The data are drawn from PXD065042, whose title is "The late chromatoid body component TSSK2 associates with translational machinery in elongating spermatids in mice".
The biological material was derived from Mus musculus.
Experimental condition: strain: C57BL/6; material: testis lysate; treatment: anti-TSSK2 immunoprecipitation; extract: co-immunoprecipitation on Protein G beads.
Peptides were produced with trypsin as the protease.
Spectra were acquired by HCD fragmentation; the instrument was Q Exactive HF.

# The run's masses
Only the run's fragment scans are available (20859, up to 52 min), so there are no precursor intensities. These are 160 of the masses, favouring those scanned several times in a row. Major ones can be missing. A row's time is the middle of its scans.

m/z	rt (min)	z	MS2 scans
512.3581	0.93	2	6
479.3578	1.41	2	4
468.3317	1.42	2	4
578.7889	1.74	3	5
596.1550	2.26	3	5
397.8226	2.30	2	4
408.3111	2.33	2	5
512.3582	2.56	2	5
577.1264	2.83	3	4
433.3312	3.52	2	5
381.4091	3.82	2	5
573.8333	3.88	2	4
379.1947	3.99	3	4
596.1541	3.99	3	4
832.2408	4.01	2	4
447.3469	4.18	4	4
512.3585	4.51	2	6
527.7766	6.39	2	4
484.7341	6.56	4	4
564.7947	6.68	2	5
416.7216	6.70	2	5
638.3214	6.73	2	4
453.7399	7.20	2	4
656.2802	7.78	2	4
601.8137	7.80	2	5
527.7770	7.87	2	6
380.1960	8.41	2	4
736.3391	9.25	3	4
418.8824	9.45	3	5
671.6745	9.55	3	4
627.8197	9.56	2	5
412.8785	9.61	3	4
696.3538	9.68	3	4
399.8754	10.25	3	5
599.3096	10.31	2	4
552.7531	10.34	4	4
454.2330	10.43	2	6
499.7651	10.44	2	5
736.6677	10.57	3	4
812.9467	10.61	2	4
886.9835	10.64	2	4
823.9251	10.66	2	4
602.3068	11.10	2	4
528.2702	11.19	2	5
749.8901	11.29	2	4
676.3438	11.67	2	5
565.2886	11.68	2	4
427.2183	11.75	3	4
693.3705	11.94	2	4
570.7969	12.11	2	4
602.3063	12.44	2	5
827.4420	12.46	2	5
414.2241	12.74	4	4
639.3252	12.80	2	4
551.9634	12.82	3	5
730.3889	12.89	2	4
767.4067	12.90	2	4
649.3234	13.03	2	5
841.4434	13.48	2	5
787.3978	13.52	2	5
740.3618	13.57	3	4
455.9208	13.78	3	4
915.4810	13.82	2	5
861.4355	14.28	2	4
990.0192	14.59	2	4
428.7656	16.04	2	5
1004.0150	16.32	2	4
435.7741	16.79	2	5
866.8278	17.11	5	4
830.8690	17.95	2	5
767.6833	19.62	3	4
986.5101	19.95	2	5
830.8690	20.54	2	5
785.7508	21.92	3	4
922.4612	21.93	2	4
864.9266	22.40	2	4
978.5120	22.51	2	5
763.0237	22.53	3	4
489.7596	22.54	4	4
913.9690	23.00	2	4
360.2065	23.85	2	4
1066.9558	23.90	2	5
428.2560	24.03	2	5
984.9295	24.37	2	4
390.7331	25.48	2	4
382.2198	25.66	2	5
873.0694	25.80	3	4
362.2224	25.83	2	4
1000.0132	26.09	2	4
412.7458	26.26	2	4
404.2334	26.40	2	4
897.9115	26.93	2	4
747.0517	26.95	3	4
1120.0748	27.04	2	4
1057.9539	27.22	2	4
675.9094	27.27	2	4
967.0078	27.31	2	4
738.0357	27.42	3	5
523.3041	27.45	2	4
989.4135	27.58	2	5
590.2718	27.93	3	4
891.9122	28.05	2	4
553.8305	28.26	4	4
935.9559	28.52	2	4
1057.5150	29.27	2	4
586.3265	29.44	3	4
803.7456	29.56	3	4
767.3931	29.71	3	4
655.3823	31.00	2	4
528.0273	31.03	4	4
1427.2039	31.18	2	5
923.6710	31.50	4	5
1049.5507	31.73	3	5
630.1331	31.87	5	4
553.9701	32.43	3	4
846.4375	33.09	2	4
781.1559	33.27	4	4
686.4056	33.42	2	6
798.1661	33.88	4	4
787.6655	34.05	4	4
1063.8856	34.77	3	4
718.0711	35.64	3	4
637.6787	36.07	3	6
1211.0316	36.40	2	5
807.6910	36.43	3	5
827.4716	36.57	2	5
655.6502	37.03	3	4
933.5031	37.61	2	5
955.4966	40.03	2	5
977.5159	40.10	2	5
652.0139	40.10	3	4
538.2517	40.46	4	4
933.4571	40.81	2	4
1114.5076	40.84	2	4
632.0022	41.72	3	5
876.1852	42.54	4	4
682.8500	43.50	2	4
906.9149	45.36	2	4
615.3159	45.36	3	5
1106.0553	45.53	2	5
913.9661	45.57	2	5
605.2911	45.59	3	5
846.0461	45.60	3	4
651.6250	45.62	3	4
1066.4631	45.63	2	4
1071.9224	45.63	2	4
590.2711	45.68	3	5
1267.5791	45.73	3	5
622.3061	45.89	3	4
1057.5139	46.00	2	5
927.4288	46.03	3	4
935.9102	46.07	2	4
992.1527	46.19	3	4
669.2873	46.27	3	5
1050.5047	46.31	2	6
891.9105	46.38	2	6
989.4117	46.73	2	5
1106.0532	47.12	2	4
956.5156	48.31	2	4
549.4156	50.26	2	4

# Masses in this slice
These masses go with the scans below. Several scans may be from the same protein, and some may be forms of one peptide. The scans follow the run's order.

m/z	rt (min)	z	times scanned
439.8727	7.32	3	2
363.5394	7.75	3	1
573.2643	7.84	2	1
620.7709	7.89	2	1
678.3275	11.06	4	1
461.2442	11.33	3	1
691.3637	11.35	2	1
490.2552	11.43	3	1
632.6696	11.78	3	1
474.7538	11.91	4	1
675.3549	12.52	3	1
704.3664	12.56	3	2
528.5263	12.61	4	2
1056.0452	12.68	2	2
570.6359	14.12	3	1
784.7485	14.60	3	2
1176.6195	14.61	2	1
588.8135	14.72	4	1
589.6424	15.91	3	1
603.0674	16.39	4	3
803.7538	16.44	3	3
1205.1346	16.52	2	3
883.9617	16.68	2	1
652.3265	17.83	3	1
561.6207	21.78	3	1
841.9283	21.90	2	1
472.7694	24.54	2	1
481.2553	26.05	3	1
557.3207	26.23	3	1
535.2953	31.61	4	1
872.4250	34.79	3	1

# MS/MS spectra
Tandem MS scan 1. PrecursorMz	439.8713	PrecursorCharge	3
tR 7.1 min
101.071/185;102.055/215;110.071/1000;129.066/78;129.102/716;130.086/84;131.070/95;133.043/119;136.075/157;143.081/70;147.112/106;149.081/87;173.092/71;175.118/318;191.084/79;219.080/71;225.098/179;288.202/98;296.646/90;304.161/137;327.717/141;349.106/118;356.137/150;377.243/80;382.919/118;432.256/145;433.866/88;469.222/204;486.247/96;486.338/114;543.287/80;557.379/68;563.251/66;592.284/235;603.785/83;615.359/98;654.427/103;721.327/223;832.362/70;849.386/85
Annotation: 101.071 imm. Q; 102.055 imm. E; 110.071 imm. H; 133.043 imm. C(cam); 175.118 y(1); 191.084 int(SM-CO); 219.080 int(SM); 225.098 b(2); 296.646 y(4) 2+; 304.161 y(2); 356.137 b(3); 432.256 y(3); 433.866 prec-H2O 3+; 469.222 b(4); 592.284 y(4); 721.327 y(5); 832.362 y(6)-NH3; 849.386 y(6)
Proposed peptide: HSMLQEC[Carbamidomethyl]KER
Conf.: 99%
Source protein: Synaptonemal complex central element protein 1 (Syce1, Q9D495)

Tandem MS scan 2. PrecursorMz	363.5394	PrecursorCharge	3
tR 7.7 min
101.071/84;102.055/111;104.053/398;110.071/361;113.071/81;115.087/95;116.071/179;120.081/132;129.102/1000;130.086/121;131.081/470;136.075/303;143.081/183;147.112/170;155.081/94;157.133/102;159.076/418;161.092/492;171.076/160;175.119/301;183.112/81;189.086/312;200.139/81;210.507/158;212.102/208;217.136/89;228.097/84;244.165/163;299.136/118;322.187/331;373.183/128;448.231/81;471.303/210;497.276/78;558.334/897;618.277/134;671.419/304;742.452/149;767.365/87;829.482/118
Annotation: 129.102 y(1)-H2O; 130.086 y(1)-NH3; 147.112 y(1); 161.092 a(2); 171.076 b(2)-H2O; 189.086 b(2); 244.165 y(2); 471.303 y(4); 558.334 y(5); 671.419 y(6); 742.452 y(7); 829.482 y(8)
Proposed peptide: TSASALSARPK
Conf.: 99%
Source protein: Probable ATP-dependent RNA helicase DDX20 (Ddx20, Q9JJY4)

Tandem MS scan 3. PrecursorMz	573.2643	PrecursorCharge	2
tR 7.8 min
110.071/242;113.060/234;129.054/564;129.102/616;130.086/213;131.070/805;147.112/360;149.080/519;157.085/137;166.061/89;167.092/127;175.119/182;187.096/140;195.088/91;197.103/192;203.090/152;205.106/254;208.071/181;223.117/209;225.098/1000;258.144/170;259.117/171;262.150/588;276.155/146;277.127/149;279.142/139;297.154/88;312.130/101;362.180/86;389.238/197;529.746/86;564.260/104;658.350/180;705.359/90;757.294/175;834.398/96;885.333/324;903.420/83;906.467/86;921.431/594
Annotation: 110.071 imm. H; 129.102 y(1)-H2O; 130.086 y(1)-NH3; 147.112 y(1); 197.103 a(2); 225.098 b(2); 258.144 y(2)-H2O; 276.155 y(2); 312.130 b(3); 389.238 y(3); 529.746 y(9) 2+; 564.260 prec-H2O 2+; 705.359 y(6); 757.294 b(7); 834.398 y(7); 903.420 y(8)-H2O; 921.431 y(8)
Proposed peptide: SHSEC[Carbamidomethyl]GVLEK
Conf.: 99%
Source protein: Probable ATP-dependent RNA helicase DDX20 (Ddx20, Q9JJY4)

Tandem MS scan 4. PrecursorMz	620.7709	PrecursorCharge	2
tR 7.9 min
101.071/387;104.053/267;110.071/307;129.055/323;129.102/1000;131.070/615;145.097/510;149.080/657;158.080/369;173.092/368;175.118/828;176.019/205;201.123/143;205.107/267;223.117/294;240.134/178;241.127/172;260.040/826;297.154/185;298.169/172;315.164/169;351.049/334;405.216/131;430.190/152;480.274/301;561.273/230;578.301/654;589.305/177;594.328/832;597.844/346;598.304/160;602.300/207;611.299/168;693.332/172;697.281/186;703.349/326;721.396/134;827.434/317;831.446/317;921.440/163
Annotation: 129.102 y(1)-H2O; 145.097 a(2); 173.092 b(2); 697.281 y(6)
Proposed peptide: TAEEIC[Carbamidomethyl]ESSSK
Conf.: 60%
Source protein: GTP-binding protein 2 (Gtpbp2, Q3UJK4), if the peptide is right

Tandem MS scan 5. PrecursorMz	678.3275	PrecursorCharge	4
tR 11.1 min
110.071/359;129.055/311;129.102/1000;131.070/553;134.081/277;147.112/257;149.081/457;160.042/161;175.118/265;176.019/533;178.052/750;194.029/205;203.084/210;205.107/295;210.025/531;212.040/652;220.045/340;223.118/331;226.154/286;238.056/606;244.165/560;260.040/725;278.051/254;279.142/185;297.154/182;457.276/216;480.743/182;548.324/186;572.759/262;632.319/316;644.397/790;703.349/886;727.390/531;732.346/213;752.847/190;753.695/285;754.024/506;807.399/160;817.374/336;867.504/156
Annotation: 110.071 imm. H; 203.084 b(2); 480.743 y(8) 2+; 732.346 y(19) 3+; 752.847 y(13) 2+; 754.024 b(20) 3+; 807.399 y(21) 3+; 817.374 y(14) 2+
Proposed peptide: MASPKPVEVHEETAQDQERPSSRT picked at isotope +1
Conf.: 90%
Source protein: Synaptonemal complex central element protein 1 (Syce1, Q9D495)

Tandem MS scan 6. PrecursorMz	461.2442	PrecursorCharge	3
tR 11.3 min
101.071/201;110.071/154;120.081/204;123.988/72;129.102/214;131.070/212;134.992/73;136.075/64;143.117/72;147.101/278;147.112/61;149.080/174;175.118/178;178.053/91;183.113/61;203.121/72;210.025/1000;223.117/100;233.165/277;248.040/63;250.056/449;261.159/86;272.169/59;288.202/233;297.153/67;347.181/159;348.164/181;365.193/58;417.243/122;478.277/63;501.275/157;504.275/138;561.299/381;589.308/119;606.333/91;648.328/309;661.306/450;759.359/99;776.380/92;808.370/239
Annotation: 101.071 a(1); 110.071 imm. H; 175.118 y(1); 288.202 y(2); 347.181 b(3)-H2O; 348.164 b(3)-NH3; 365.193 b(3); 417.243 y(3); 478.277 b(4); 504.275 y(4); 561.299 y(5); 589.308 b(5)-NH3; 606.333 b(5); 648.328 y(6); 759.359 y(7)-NH3; 776.380 y(7)
Proposed peptide: QVHLQQSGSELR
Conf.: 99%
Source protein: Immunoglobulin heavy variable V15-2 (Ighv15-2, A0A0A6YX72)

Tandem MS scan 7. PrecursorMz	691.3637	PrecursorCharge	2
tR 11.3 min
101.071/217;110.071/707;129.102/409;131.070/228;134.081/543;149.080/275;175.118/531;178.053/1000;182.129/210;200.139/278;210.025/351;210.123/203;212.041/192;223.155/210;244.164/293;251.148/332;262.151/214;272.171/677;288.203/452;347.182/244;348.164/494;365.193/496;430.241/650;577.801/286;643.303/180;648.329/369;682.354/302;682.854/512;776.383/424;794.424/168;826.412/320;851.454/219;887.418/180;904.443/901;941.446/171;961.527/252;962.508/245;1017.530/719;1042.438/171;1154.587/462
Same neutral mass as scan 6, in a different charge state and at about the same time. Recurring here: that scan's b(3), y(1), y(2), y(6) and y(7).
Annotation: 101.071 a(1); 110.071 imm. H; 175.118 y(1); 200.139 a(2); 210.123 b(2)-H2O; 223.155 int(HL-CO); 251.148 int(HL); 288.203 y(2); 347.182 b(3)-H2O; 348.164 b(3)-NH3; 365.193 b(3); 577.801 y(10) 2+; 648.329 y(6); 682.354 prec-H2O 2+; 682.854 prec-NH3 2+; 776.383 y(7); 887.418 y(8)-NH3; 904.443 y(8); 1017.530 y(9); 1154.587 y(10)
Proposed peptide: QVHLQQSGSELR
Conf.: 99%
Source protein: Immunoglobulin heavy variable V15-2 (Ighv15-2, A0A0A6YX72)

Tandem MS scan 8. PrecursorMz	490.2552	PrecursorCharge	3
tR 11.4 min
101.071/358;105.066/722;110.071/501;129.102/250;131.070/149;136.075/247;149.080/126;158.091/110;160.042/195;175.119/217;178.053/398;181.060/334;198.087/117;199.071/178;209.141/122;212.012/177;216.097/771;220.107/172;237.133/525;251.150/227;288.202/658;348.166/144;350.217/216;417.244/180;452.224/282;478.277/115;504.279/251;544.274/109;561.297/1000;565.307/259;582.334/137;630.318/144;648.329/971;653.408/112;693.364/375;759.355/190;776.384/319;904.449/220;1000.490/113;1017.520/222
Against scan 7, the neutral mass is about 87.03 Da heavier. The peaks in common include that scan's y(1), y(2), y(6), y(7), y(8) and y(9). Moved by the same mass: scan 7's b(3) to 452.224 (b(4) here).
Annotation: 101.071 imm. Q; 110.071 imm. H; 158.091 y(1)-NH3; 175.119 y(1); 198.087 b(2)-H2O; 199.071 b(2)-NH3; 209.141 int(VH-CO); 216.097 b(2); 237.133 int(VH); 251.150 int(HL); 288.202 y(2); 350.217 int(VHL); 417.244 y(3); 452.224 b(4); 478.277 int(QVHL); 504.279 y(4); 544.274 y(5)-NH3; 561.297 y(5); 565.307 b(5); 630.318 y(6)-H2O; 648.329 y(6); 693.364 b(6); 759.355 y(7)-NH3; 776.384 y(7); 904.449 y(8); 1017.520 y(9)
Proposed peptide: SQVHLQQSGSELR
Conf.: 99%
Source protein: Immunoglobulin heavy variable V15-2 (Ighv15-2, A0A0A6YX72)

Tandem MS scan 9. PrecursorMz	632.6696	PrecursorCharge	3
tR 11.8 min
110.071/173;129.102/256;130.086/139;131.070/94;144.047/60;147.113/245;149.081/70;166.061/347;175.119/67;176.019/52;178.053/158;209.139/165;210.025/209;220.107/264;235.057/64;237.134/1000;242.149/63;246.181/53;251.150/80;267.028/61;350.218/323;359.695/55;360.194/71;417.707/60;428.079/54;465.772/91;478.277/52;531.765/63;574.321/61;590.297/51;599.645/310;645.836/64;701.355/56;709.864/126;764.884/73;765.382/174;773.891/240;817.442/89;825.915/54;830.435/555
Annotation: 110.071 imm. H; 129.102 y(1)-H2O; 130.086 y(1)-NH3; 147.113 y(1); 209.139 a(2); 237.134 b(2); 242.149 int(LQ); 246.181 y(2); 251.150 int(HL); 350.218 b(3); 465.772 y(9) 2+; 478.277 b(4); 531.765 b(10)-NH3 2+; 574.321 y(6); 599.645 y(17) 3+; 645.836 y(13) 2+; 709.864 y(14) 2+; 764.884 y(15)-H2O 2+; 765.382 y(15)-NH3 2+; 773.891 y(15) 2+; 825.915 b(16) 2+; 830.435 y(16) 2+
Proposed peptide: VHLQQSGSELRSPGSSVK
Conf.: 99%
Source protein: Immunoglobulin heavy variable V15-2 (Ighv15-2, A0A0A6YX72)

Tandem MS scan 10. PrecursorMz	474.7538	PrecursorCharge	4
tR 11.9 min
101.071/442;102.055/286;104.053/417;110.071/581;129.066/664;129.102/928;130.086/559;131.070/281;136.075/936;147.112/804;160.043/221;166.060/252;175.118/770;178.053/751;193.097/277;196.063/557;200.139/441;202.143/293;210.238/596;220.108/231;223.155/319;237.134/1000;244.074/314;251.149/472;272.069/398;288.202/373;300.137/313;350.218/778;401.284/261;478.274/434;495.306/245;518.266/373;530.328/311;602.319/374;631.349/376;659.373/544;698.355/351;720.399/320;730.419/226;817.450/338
The same neutral mass as scan 9, in a different charge state and at about the same time. Shared peaks include scan 9's b(2), b(3), b(4) and y(1).
Annotation: 101.071 imm. Q; 102.055 imm. E; 110.071 imm. H; 129.102 y(1)-H2O; 130.086 y(1)-NH3; 147.112 y(1); 237.134 b(2); 350.218 b(3); 478.274 b(4); 602.319 y(12) 2+; 817.450 y(8)
Proposed peptide: VHLQQSGSELRSPGSSVK
Conf.: 90%
Source protein: Immunoglobulin heavy variable V15-2 (Ighv15-2, A0A0A6YX72)

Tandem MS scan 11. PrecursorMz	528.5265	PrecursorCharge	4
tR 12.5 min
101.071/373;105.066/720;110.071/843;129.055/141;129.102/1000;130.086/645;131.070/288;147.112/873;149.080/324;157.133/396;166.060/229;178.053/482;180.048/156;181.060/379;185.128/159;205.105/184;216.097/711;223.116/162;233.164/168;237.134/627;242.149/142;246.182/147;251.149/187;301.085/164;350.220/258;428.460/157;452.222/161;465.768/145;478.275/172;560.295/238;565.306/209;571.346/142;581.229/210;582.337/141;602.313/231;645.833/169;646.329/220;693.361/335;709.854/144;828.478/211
Relative to scan 9, the neutral mass is about 215.09 Da heavier. Recurring here: that scan's y(1), y(2), y(9) 2+, y(13) 2+ and y(14) 2+. Shifted by that mass: scan 9's b(2) to 452.222 (b(4) here), b(3) to 565.306 (b(5) here), b(4) to 693.361 (b(6) here).
Annotation: 101.071 imm. Q; 110.071 imm. H; 129.102 y(1)-H2O; 130.086 y(1)-NH3; 147.112 y(1); 216.097 b(2); 246.182 y(2); 452.222 b(4); 465.768 y(9) 2+; 478.275 int(QVHL); 565.306 b(5); 602.313 y(12) 2+; 645.833 y(13) 2+; 646.329 y(13) 2+ 13C; 693.361 b(6); 709.854 y(14) 2+
Proposed peptide: SQVHLQQSGSELRSPGSSVK
Conf.: 90%
Source protein: Immunoglobulin heavy variable V15-2 (Ighv15-2, A0A0A6YX72)

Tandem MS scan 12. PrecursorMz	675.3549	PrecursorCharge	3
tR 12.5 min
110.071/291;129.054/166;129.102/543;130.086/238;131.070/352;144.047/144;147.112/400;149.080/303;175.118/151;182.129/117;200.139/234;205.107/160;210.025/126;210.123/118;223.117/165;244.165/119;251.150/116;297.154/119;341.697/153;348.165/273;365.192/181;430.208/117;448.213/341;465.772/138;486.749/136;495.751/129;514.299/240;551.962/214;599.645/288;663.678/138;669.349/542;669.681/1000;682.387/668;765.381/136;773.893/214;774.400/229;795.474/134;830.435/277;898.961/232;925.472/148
Compared with scan 11, the neutral mass is about 87.03 Da lighter. Recurring here: that scan's y(1) and y(9) 2+. Shifted by that mass: scan 11's b(4) to 365.192 (b(3) here).
Annotation: 110.071 imm. H; 129.102 y(1)-H2O; 130.086 y(1)-NH3; 147.112 y(1); 200.139 a(2); 210.123 b(2)-H2O; 251.150 int(HL); 348.165 b(3)-NH3; 365.192 b(3); 465.772 y(9) 2+; 599.645 y(17) 3+; 669.349 prec-H2O 3+; 669.681 prec-NH3 3+; 773.893 y(15) 2+; 774.400 b(14) 2+; 830.435 y(16) 2+; 898.961 y(17) 2+
Proposed peptide: QVHLQQSGSELRSPGSSVK
Conf.: 90%
Source protein: Immunoglobulin heavy variable V15-2 (Ighv15-2, A0A0A6YX72)

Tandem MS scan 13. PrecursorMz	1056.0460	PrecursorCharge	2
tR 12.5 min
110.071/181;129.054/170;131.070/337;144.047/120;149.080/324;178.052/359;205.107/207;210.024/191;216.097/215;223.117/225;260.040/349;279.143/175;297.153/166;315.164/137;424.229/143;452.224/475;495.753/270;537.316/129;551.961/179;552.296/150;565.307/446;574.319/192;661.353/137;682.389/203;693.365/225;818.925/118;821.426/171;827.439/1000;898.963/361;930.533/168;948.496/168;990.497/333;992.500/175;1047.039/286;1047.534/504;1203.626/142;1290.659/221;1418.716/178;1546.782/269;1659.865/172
The same neutral mass as scan 11, at another charge and at about the same time. Shared peaks include that scan's b(2), b(4), b(5) and b(6).
Annotation: 110.071 imm. H; 216.097 b(2); 297.153 b(3)-H2O; 315.164 b(3); 424.229 a(4); 452.224 b(4); 537.316 a(5); 565.307 b(5); 574.319 y(6); 661.353 y(7); 693.365 b(6); 821.426 b(7); 898.963 y(17) 2+; 930.533 y(9); 948.496 y(18) 2+; 1047.039 prec-H2O 2+; 1047.534 prec-NH3 2+; 1203.626 y(12); 1290.659 y(13); 1418.716 y(14); 1546.782 y(15); 1659.865 y(16)
Proposed peptide: SQVHLQQSGSELRSPGSSVK
Conf.: 99%
Source protein: Immunoglobulin heavy variable V15-2 (Ighv15-2, A0A0A6YX72)

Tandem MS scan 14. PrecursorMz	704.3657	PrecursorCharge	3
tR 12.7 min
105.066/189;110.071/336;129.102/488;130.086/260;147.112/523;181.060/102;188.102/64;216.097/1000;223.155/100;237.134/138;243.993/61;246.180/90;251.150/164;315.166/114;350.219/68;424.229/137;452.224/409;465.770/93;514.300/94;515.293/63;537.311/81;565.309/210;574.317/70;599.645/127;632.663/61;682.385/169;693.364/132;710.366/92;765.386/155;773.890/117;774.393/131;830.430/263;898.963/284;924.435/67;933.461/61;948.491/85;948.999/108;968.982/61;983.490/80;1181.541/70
The same neutral mass as scan 11, in a different charge state and at about the same time. Shared peaks include that scan's b(2), b(4), b(5), b(6), y(1), y(2) and y(9) 2+.
Annotation: 110.071 imm. H; 129.102 y(1)-H2O; 130.086 y(1)-NH3; 147.112 y(1); 188.102 a(2); 216.097 b(2); 223.155 int(HL-CO); 237.134 int(VH); 246.180 y(2); 251.150 int(HL); 315.166 b(3); 350.219 int(VHL); 424.229 a(4); 452.224 b(4); 465.770 y(9) 2+; 537.311 a(5); 565.309 b(5); 574.317 y(6); 599.645 y(17) 3+; 632.663 y(18) 3+; 693.364 b(6); 765.386 y(15)-NH3 2+; 773.890 y(15) 2+; 774.393 y(15) 2+ 13C; 830.430 y(16) 2+; 898.963 y(17) 2+; 933.461 b(18) 2+; 948.491 y(18) 2+; 948.999 y(18) 2+ 13C; 1181.541 b(11)
Proposed peptide: SQVHLQQSGSELRSPGSSVK
Conf.: 90%
Source protein: Immunoglobulin heavy variable V15-2 (Ighv15-2, A0A0A6YX72)

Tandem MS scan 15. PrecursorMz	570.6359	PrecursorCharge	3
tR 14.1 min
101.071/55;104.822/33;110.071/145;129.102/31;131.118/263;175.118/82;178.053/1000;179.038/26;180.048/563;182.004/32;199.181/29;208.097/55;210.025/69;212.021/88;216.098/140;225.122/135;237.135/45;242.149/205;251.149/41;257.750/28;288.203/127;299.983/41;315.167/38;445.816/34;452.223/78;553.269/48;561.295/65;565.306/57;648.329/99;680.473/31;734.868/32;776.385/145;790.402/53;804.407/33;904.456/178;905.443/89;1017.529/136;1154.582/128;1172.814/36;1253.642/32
Compared with scan 8, the neutral mass is about 241.14 Da heavier. Recurring here: scan 8's y(1), y(2), y(5), y(6), y(7), y(8) and y(9).
Annotation: 101.071 imm. Q; 110.071 imm. H; 175.118 y(1); 225.122 b(2)-NH3; 242.149 b(2); 288.203 y(2); 315.167 int(SQV); 452.223 int(SQVH); 561.295 y(5); 648.329 y(6); 734.868 y(13) 2+; 776.385 y(7); 790.402 y(14)-NH3 2+; 904.456 y(8); 1017.529 y(9); 1154.582 y(10); 1253.642 y(11)
Proposed peptide: IQSQVHLQQSGSELR
Conf.: 99%
Source protein: Immunoglobulin heavy variable V15-2 (Ighv15-2, A0A0A6YX72)

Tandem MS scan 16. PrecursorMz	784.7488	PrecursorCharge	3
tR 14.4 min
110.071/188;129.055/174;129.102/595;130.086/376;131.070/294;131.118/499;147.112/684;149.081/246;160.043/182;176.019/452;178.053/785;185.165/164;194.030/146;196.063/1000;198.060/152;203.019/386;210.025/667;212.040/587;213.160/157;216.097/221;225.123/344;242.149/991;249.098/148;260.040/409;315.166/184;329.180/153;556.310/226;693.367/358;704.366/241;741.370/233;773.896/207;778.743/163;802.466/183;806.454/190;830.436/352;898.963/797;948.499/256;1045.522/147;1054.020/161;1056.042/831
Against scan 13, the neutral mass is about 241.15 Da heavier. The peaks in common include that scan's y(17) 2+ and y(18) 2+. Shifted by that mass: scan 13's b(3) to 556.310 (b(5) here), b(4) to 693.367 (b(6) here), b(5) to 806.454 (b(7) here).
Annotation: 110.071 imm. H; 129.102 y(1)-H2O; 130.086 y(1)-NH3; 147.112 y(1); 216.097 int(QS); 225.123 b(2)-NH3; 242.149 b(2); 315.166 int(SQV); 329.180 b(3); 556.310 b(5); 693.367 b(6); 704.366 y(20) 3+; 773.896 y(15) 2+; 778.743 prec-H2O 3+; 806.454 b(7); 830.436 y(16) 2+; 898.963 y(17) 2+; 948.499 y(18) 2+; 1054.020 b(20) 2+; 1056.042 y(20) 2+
Proposed peptide: IQSQVHLQQSGSELRSPGSSVK
Conf.: 90%
Source protein: Immunoglobulin heavy variable V15-2 (Ighv15-2, A0A0A6YX72)

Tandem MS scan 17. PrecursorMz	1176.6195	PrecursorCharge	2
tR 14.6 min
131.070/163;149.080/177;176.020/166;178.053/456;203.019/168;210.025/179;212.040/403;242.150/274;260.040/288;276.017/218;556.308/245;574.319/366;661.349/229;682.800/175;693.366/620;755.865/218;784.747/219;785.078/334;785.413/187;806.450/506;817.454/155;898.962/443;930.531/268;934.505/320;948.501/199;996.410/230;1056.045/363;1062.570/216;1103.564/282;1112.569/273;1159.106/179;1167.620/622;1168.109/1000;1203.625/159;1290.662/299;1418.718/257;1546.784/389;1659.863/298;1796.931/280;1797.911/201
The same neutral mass as scan 16, in a different charge state and at about the same time. Shared peaks include that scan's b(2), b(5), b(6), b(7), y(17) 2+, y(18) 2+ and y(20) 2+.
Annotation: 242.150 b(2); 556.308 b(5); 574.319 y(6); 661.349 y(7); 693.366 b(6); 806.450 b(7); 817.454 y(8); 898.962 y(17) 2+; 930.531 y(9); 934.505 b(8); 948.501 y(18) 2+; 1056.045 y(20) 2+; 1062.570 b(9); 1103.564 b(21) 2+; 1167.620 prec-H2O 2+; 1168.109 prec-NH3 2+; 1203.625 y(12); 1290.662 y(13); 1418.718 y(14); 1546.784 y(15); 1659.863 y(16); 1796.931 y(17)
Proposed peptide: IQSQVHLQQSGSELRSPGSSVK
Conf.: 99%
Source protein: Immunoglobulin heavy variable V15-2 (Ighv15-2, A0A0A6YX72)

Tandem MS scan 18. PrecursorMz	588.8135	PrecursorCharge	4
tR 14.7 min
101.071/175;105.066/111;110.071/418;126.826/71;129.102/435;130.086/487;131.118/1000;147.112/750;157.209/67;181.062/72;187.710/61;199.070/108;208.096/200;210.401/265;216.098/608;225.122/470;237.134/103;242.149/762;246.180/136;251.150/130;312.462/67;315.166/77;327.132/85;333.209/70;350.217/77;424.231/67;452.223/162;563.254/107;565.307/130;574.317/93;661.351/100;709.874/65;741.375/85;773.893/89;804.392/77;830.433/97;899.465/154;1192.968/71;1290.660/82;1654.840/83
Same neutral mass as scan 16, in a different charge state and at about the same time. Recurring here: scan 16's b(2), y(1), y(15) 2+ and y(16) 2+.
Annotation: 101.071 imm. Q; 110.071 imm. H; 129.102 y(1)-H2O; 130.086 y(1)-NH3; 147.112 y(1); 216.098 int(QS); 225.122 b(2)-NH3; 237.134 int(VH); 242.149 b(2); 246.180 y(2); 251.150 int(HL); 315.166 int(SQV); 333.209 y(3); 350.217 int(VHL); 452.223 int(SQVH); 574.317 y(6); 661.351 y(7); 773.893 y(15) 2+; 830.433 y(16) 2+; 1290.660 y(13)
Proposed peptide: IQSQVHLQQSGSELRSPGSSVK
Conf.: 90%
Source protein: Immunoglobulin heavy variable V15-2 (Ighv15-2, A0A0A6YX72)

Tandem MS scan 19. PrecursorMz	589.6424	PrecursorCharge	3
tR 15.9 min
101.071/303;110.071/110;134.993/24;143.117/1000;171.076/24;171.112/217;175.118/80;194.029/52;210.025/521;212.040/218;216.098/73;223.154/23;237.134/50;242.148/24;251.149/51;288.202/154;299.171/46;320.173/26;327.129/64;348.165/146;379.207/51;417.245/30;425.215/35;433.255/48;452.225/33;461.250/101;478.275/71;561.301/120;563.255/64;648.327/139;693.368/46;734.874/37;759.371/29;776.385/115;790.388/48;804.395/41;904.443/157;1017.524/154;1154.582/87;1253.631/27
Against scan 15, this peptide measures about 57.02 Da heavier. Shared peaks include scan 15's y(2), y(5), y(6), y(7), y(8), y(9), y(10) and y(13) 2+. Shifted by that mass: scan 15's b(2) to 299.171 (b(3) here).
Annotation: 101.071 imm. Q; 110.071 imm. H; 143.117 a(2); 171.112 b(2); 175.118 y(1); 216.098 int(QS); 223.154 int(HL-CO); 237.134 int(VH); 242.148 int(IQ); 251.149 int(HL); 288.202 y(2); 299.171 b(3); 379.207 int(HLQ); 417.245 y(3); 452.225 int(SQVH); 478.275 int(QVHL); 561.301 y(5); 648.327 y(6); 734.874 y(13) 2+; 776.385 y(7); 790.388 y(14)-NH3 2+; 904.443 y(8); 1017.524 y(9); 1154.582 y(10)
Proposed peptide: GIQSQVHLQQSGSELR
Conf.: 99%
Source protein: Immunoglobulin heavy variable V15-2 (Ighv15-2, A0A0A6YX72)

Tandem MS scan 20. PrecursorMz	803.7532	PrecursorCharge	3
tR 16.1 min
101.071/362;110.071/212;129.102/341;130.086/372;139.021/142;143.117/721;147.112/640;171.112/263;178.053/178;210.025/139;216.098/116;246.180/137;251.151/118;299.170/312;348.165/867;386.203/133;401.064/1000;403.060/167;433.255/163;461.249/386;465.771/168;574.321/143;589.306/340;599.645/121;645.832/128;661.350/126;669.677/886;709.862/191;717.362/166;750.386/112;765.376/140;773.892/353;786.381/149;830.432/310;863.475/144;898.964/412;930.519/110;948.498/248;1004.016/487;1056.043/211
Relative to scan 18, the neutral mass is about 57.01 Da heavier. Recurring here: scan 18's y(1), y(2), y(6), y(7), y(15) 2+ and y(16) 2+. Shifted by that mass: that scan's b(2) to 299.170 (b(3) here).
Annotation: 101.071 imm. Q; 110.071 imm. H; 129.102 y(1)-H2O; 130.086 y(1)-NH3; 143.117 a(2); 147.112 y(1); 171.112 b(2); 216.098 int(QS); 246.180 y(2); 251.151 int(HL); 299.170 b(3); 386.203 b(4); 465.771 y(9) 2+; 574.321 y(6); 645.832 y(13) 2+; 661.350 y(7); 709.862 y(14) 2+; 750.386 b(7); 765.376 y(15)-NH3 2+; 773.892 y(15) 2+; 830.432 y(16) 2+; 863.475 b(8); 898.964 y(17) 2+; 948.498 y(18) 2+; 1004.016 y(19)-NH3 2+; 1056.043 y(20) 2+
Proposed peptide: GIQSQVHLQQSGSELRSPGSSVK
Conf.: 99%
Source protein: Immunoglobulin heavy variable V15-2 (Ighv15-2, A0A0A6YX72)

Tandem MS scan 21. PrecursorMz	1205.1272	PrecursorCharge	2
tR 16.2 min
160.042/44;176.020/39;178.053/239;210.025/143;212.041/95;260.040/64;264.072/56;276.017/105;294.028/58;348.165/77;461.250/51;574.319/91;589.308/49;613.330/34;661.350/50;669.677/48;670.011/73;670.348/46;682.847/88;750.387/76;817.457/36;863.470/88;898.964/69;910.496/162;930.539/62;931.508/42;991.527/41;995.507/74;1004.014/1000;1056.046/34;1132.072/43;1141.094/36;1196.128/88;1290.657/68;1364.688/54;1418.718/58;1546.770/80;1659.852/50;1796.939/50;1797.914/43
Same neutral mass as scan 20, in a different charge state and at about the same time. The peaks in common include that scan's b(7), b(8), y(6), y(7), y(17) 2+ and y(20) 2+.
Annotation: 574.319 y(6); 613.330 b(6); 661.350 y(7); 750.387 b(7); 817.457 y(8); 863.470 b(8); 898.964 y(17) 2+; 930.539 y(9); 991.527 b(9); 995.507 b(19) 2+; 1004.014 y(19)-NH3 2+; 1056.046 y(20) 2+; 1132.072 b(22) 2+; 1196.128 prec-H2O 2+; 1290.657 y(13); 1418.718 y(14); 1546.770 y(15); 1659.852 y(16)
Proposed peptide: GIQSQVHLQQSGSELRSPGSSVK
Conf.: 99%
Source protein: Immunoglobulin heavy variable V15-2 (Ighv15-2, A0A0A6YX72)

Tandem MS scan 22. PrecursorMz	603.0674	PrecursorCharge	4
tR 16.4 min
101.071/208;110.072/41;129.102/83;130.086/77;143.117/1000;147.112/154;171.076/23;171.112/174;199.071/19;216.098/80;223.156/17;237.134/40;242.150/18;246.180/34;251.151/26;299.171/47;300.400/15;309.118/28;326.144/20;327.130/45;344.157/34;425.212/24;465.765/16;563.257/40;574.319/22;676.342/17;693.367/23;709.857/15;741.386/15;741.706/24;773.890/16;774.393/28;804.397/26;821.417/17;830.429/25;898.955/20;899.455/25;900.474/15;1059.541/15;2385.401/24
Same neutral mass as scan 20, at another charge and at about the same time. Shared peaks include scan 20's y(1), y(2), y(6), y(9) 2+, y(14) 2+, y(15) 2+, y(16) 2+ and y(17) 2+.
Annotation: 101.071 imm. Q; 110.072 imm. H; 129.102 y(1)-H2O; 130.086 y(1)-NH3; 143.117 a(2); 147.112 y(1); 171.112 b(2); 216.098 int(QS); 237.134 int(VH); 242.150 int(IQ); 246.180 y(2); 251.151 int(HL); 299.171 b(3); 465.765 y(9) 2+; 574.319 y(6); 709.857 y(14) 2+; 773.890 y(15) 2+; 774.393 y(15) 2+ 13C; 821.417 y(16)-H2O 2+; 830.429 y(16) 2+; 898.955 y(17) 2+; 899.455 y(17) 2+ 13C
Proposed peptide: GIQSQVHLQQSGSELRSPGSSVK
Conf.: 90%
Source protein: Immunoglobulin heavy variable V15-2 (Ighv15-2, A0A0A6YX72)

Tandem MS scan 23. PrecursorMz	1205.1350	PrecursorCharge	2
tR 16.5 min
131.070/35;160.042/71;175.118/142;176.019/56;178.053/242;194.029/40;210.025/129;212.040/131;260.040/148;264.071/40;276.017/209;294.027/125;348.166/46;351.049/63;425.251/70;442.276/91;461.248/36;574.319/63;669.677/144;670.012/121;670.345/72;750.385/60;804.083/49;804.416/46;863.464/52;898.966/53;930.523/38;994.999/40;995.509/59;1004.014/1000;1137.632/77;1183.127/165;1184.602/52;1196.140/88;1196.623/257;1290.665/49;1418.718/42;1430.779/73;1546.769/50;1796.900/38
The same precursor as scan 21 and at about the same time. Recurring here: that scan's b(8), b(19) 2+, y(6), y(9), y(13), y(14), y(15) and y(17) 2+.
Annotation: 574.319 y(6); 750.385 b(7); 863.464 b(8); 898.966 y(17) 2+; 930.523 y(9); 995.509 b(19) 2+; 1004.014 y(19)-NH3 2+; 1196.140 prec-H2O 2+; 1196.623 prec-NH3 2+; 1290.665 y(13); 1418.718 y(14); 1546.769 y(15); 1796.900 y(17)
Proposed peptide: GIQSQVHLQQSGSELRSPGSSVK
Conf.: 90%
Source protein: Immunoglobulin heavy variable V15-2 (Ighv15-2, A0A0A6YX72)

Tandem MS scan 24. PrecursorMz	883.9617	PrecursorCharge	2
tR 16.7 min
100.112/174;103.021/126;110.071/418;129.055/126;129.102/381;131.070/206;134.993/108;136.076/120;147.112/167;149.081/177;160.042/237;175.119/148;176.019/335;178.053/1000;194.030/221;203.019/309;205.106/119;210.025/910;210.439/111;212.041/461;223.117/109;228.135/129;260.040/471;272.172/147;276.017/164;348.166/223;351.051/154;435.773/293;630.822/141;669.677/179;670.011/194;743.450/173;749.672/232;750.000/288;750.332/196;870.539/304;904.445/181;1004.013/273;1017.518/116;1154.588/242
Same neutral mass as scan 19, at another charge. Recurring here: scan 19's y(1), y(8), y(9) and y(10).
Annotation: 110.071 imm. H; 175.119 y(1); 904.445 y(8); 1017.518 y(9); 1154.588 y(10)
Proposed peptide: GIQSQVHLQQSGSELR
Conf.: 70%
Source protein: Immunoglobulin heavy variable V15-2 (Ighv15-2, A0A0A6YX72), if the peptide is right

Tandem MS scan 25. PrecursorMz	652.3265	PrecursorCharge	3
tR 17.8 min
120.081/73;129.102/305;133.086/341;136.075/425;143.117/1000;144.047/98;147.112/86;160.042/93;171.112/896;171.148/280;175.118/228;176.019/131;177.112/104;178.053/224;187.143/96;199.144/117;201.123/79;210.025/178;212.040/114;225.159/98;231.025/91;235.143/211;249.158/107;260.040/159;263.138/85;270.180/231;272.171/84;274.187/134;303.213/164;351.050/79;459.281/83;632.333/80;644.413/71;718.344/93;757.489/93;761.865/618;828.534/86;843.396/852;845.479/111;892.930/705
Annotation: 136.075 imm. Y; 143.117 a(2); 171.112 b(2); 171.148 int(VV-CO); 175.118 y(1); 199.144 int(VV); 235.143 int(VY-CO); 263.138 int(VY); 270.180 b(3); 718.344 y(12) 2+; 761.865 y(13) 2+; 843.396 y(14) 2+; 892.930 y(15) 2+
Proposed peptide: AVVYSNSREEC[Carbamidomethyl]STALLR
Conf.: 90%
Source protein: Trafficking protein particle complex subunit 10 (Trappc10, Q3TLI0)

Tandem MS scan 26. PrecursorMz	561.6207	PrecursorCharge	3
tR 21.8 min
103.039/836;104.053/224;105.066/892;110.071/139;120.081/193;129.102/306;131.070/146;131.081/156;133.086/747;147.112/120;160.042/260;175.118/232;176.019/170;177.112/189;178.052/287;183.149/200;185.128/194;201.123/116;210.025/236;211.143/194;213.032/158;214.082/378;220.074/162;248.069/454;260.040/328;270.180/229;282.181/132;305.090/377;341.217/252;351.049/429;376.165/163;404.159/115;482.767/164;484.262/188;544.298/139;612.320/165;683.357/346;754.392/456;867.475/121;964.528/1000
Annotation: 104.053 imm. M; 110.071 imm. H; 175.118 y(1); 220.074 a(2); 248.069 b(2); 270.180 int(GVI); 282.181 int(PLA); 305.090 b(3); 341.217 int(GVIA); 376.165 a(4); 404.159 b(4); 482.767 y(9) 2+; 484.262 y(4); 612.320 y(5); 683.357 y(6); 754.392 y(7); 867.475 y(8); 964.528 y(9)
Proposed peptide: SC[Carbamidomethyl]GVIAMPLAAQATHR
Conf.: 99%
Source protein: Trafficking protein particle complex subunit 10 (Trappc10, Q3TLI0)

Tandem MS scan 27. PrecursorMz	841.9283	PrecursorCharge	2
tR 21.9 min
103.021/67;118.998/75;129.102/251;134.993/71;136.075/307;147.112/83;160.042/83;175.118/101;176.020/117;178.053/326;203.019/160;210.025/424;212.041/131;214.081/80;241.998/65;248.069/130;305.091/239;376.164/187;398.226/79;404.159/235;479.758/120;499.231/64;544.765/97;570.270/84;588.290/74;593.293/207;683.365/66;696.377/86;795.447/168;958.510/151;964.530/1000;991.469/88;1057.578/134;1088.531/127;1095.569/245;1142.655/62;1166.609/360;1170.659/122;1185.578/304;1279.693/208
Same neutral mass as scan 26, at another charge and at about the same time. Recurring here: scan 26's b(2), b(3), b(4), y(1) and y(9).
Annotation: 175.118 y(1); 248.069 b(2); 305.091 b(3); 376.164 a(4); 404.159 b(4); 499.231 b(5)-H2O; 570.270 b(6)-H2O; 964.530 y(9); 1095.569 y(10); 1166.609 y(11); 1279.693 y(12)
Proposed peptide: SC[Carbamidomethyl]GVIAMPLAAQATHR
Conf.: 99%
Source protein: Trafficking protein particle complex subunit 10 (Trappc10, Q3TLI0)

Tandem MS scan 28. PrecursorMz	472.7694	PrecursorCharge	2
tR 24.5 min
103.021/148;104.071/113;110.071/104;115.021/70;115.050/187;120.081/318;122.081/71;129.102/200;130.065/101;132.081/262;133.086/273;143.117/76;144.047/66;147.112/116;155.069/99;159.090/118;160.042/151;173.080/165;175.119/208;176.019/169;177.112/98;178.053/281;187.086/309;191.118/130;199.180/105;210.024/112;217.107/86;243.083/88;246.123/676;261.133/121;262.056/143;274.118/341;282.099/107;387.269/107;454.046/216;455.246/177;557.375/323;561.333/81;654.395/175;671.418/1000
Annotation: 159.090 imm. W; 175.119 y(1); 246.123 a(2); 274.118 b(2); 387.269 y(3); 557.375 y(5); 654.395 y(6)-NH3; 671.418 y(6)
Proposed peptide: SWNGLVLR
Conf.: 98%
Source protein: Trafficking protein particle complex subunit 10 (Trappc10, Q3TLI0)

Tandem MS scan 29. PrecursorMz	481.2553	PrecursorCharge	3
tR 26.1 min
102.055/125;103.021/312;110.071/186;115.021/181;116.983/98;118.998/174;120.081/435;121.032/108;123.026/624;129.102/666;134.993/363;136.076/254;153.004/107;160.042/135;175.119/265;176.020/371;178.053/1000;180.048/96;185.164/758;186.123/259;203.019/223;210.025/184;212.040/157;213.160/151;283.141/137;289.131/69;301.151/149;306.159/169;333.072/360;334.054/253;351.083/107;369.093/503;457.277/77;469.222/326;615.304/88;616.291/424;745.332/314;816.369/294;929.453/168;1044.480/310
Annotation: 102.055 imm. E; 120.081 imm. F; 136.076 imm. Y; 175.119 y(1); 185.164 a(2); 213.160 b(2); 289.131 y(2)-NH3; 301.151 int(GKD); 306.159 y(2); 469.222 y(3); 615.304 y(10) 2+; 616.291 y(4); 745.332 y(5); 816.369 y(6); 929.453 y(7); 1044.480 y(8)
Proposed peptide: LVGKDLAEFYMR
Conf.: 99%
Source protein: Trafficking protein particle complex subunit 10 (Trappc10, Q3TLI0)

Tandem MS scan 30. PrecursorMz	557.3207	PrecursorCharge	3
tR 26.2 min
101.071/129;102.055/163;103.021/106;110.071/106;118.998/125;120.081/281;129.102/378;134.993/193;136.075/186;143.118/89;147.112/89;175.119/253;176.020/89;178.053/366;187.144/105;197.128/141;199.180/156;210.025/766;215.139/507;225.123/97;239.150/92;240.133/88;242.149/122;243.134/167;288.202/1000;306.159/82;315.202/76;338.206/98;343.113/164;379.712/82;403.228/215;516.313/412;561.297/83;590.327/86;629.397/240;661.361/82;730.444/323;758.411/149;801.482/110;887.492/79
Annotation: 101.071 imm. Q; 102.055 a(1); 175.119 y(1); 215.139 a(2); 225.123 b(2)-H2O; 242.149 int(IQ); 243.134 b(2); 288.202 y(2); 315.202 y(5) 2+; 338.206 b(3)-H2O; 403.228 y(3); 516.313 y(4); 629.397 y(5); 730.444 y(6); 801.482 y(7)
Proposed peptide: ELIQKQEATLLDLR
Conf.: 99%
Source protein: Trafficking protein particle complex subunit 10 (Trappc10, Q3TLI0)

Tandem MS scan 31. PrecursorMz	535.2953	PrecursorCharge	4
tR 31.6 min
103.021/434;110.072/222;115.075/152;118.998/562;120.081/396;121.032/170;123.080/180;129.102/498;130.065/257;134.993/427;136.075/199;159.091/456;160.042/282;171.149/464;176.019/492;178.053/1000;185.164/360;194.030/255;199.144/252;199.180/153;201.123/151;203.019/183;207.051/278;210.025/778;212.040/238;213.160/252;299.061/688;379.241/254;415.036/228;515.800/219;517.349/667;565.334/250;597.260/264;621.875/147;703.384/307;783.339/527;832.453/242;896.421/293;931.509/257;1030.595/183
Annotation: 110.072 imm. H; 129.102 y(1)-H2O; 159.091 imm. W; 515.800 y(9) 2+; 565.334 y(10) 2+; 597.260 b(6); 621.875 y(11) 2+; 783.339 b(7); 832.453 y(7); 896.421 b(8); 931.509 y(8); 1030.595 y(9)
Proposed peptide: AHSSVDWLIVVVENDAKKK
Conf.: 90%
Source protein: Trafficking protein particle complex subunit 10 (Trappc10, Q3TLI0)

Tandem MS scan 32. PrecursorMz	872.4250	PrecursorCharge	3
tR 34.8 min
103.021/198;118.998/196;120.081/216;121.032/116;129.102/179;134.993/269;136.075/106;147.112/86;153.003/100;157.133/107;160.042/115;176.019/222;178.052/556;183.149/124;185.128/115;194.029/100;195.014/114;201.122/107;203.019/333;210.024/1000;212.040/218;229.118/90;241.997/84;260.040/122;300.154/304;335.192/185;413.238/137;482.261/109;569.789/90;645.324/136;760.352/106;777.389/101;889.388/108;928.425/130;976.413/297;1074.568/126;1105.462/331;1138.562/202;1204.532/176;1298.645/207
Annotation: 120.081 imm. F; 129.102 y(1)-H2O; 136.075 imm. Y; 147.112 y(1); 157.133 a(2); 185.128 b(2); 300.154 b(3); 335.192 y(3); 413.238 b(4); 482.261 y(4); 645.324 y(5); 760.352 y(6); 889.388 y(7); 976.413 y(8); 1105.462 y(9); 1204.532 y(10); 1298.645 b(12)
Proposed peptide: LADLLDVDKDEALVESEDYFSTK
Conf.: 99%
Source protein: Trafficking protein particle complex subunit 10 (Trappc10, Q3TLI0)

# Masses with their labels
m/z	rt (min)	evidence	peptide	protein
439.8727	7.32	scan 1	HSMLQEC[Carbamidomethyl]KER	Syce1
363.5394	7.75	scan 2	TSASALSARPK	Ddx20
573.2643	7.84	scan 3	SHSEC[Carbamidomethyl]GVLEK	Ddx20
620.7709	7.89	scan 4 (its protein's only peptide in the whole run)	TAEEIC[Carbamidomethyl]ESSSK (uncertain)	Gtpbp2, if the peptide is right (rests on one peptide)
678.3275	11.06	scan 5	MASPKPVEVHEETAQDQERPSSRT picked at isotope +1	Syce1
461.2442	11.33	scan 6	QVHLQQSGSELR	Ighv15-2
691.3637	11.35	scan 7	QVHLQQSGSELR	Ighv15-2
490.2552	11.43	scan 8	SQVHLQQSGSELR	Ighv15-2
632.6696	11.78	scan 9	VHLQQSGSELRSPGSSVK	Ighv15-2
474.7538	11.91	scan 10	VHLQQSGSELRSPGSSVK	Ighv15-2
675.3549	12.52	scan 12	QVHLQQSGSELRSPGSSVK	Ighv15-2
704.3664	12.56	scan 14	SQVHLQQSGSELRSPGSSVK	Ighv15-2
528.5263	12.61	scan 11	SQVHLQQSGSELRSPGSSVK	Ighv15-2
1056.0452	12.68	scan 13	SQVHLQQSGSELRSPGSSVK	Ighv15-2
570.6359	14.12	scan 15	IQSQVHLQQSGSELR	Ighv15-2
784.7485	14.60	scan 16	IQSQVHLQQSGSELRSPGSSVK	Ighv15-2
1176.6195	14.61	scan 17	IQSQVHLQQSGSELRSPGSSVK	Ighv15-2
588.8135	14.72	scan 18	IQSQVHLQQSGSELRSPGSSVK	Ighv15-2
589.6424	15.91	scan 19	GIQSQVHLQQSGSELR	Ighv15-2
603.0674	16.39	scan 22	GIQSQVHLQQSGSELRSPGSSVK	Ighv15-2
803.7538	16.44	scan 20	GIQSQVHLQQSGSELRSPGSSVK	Ighv15-2
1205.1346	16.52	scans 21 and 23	GIQSQVHLQQSGSELRSPGSSVK	Ighv15-2
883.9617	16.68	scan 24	GIQSQVHLQQSGSELR (uncertain)	Ighv15-2, if the peptide is right
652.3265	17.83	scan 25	AVVYSNSREEC[Carbamidomethyl]STALLR	Trappc10
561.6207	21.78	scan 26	SC[Carbamidomethyl]GVIAMPLAAQATHR	Trappc10
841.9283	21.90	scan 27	SC[Carbamidomethyl]GVIAMPLAAQATHR	Trappc10
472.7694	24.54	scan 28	SWNGLVLR	Trappc10
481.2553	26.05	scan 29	LVGKDLAEFYMR	Trappc10
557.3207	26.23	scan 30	ELIQKQEATLLDLR	Trappc10
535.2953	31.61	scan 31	AHSSVDWLIVVVENDAKKK	Trappc10
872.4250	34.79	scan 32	LADLLDVDKDEALVESEDYFSTK	Trappc10

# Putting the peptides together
- Scans 1 and 5: 2 peptides of Synaptonemal complex central element protein 1 (Syce1, Q9D495). These scans cover residues 129-138 and 306-329 of its 329 residues.
- Scans 2 and 3: 2 peptides of Probable ATP-dependent RNA helicase DDX20 (Ddx20, Q9JJY4). These scans cover residues 500-510 and 520-529 of its 825 residues.
- Scans 6, 7, 8, 9, 10, 11, 12, 13, 14, 15, 16, 17, 18, 19, 20, 21, 22 and 23: 9 peptides of Immunoglobulin heavy variable V15-2 (Ighv15-2, A0A0A6YX72). These scans cover residues 16-38 of its 118 residues. Scan 24 may belong here too.
- Scans 25, 26, 27, 28, 29, 30, 31 and 32: 7 peptides of Trafficking protein particle complex subunit 10 (Trappc10, Q3TLI0). These scans cover residues 117-135, 278-285, 294-307, 480-491, 838-854, 1088-1110 and 1128-1143 of its 1258 residues.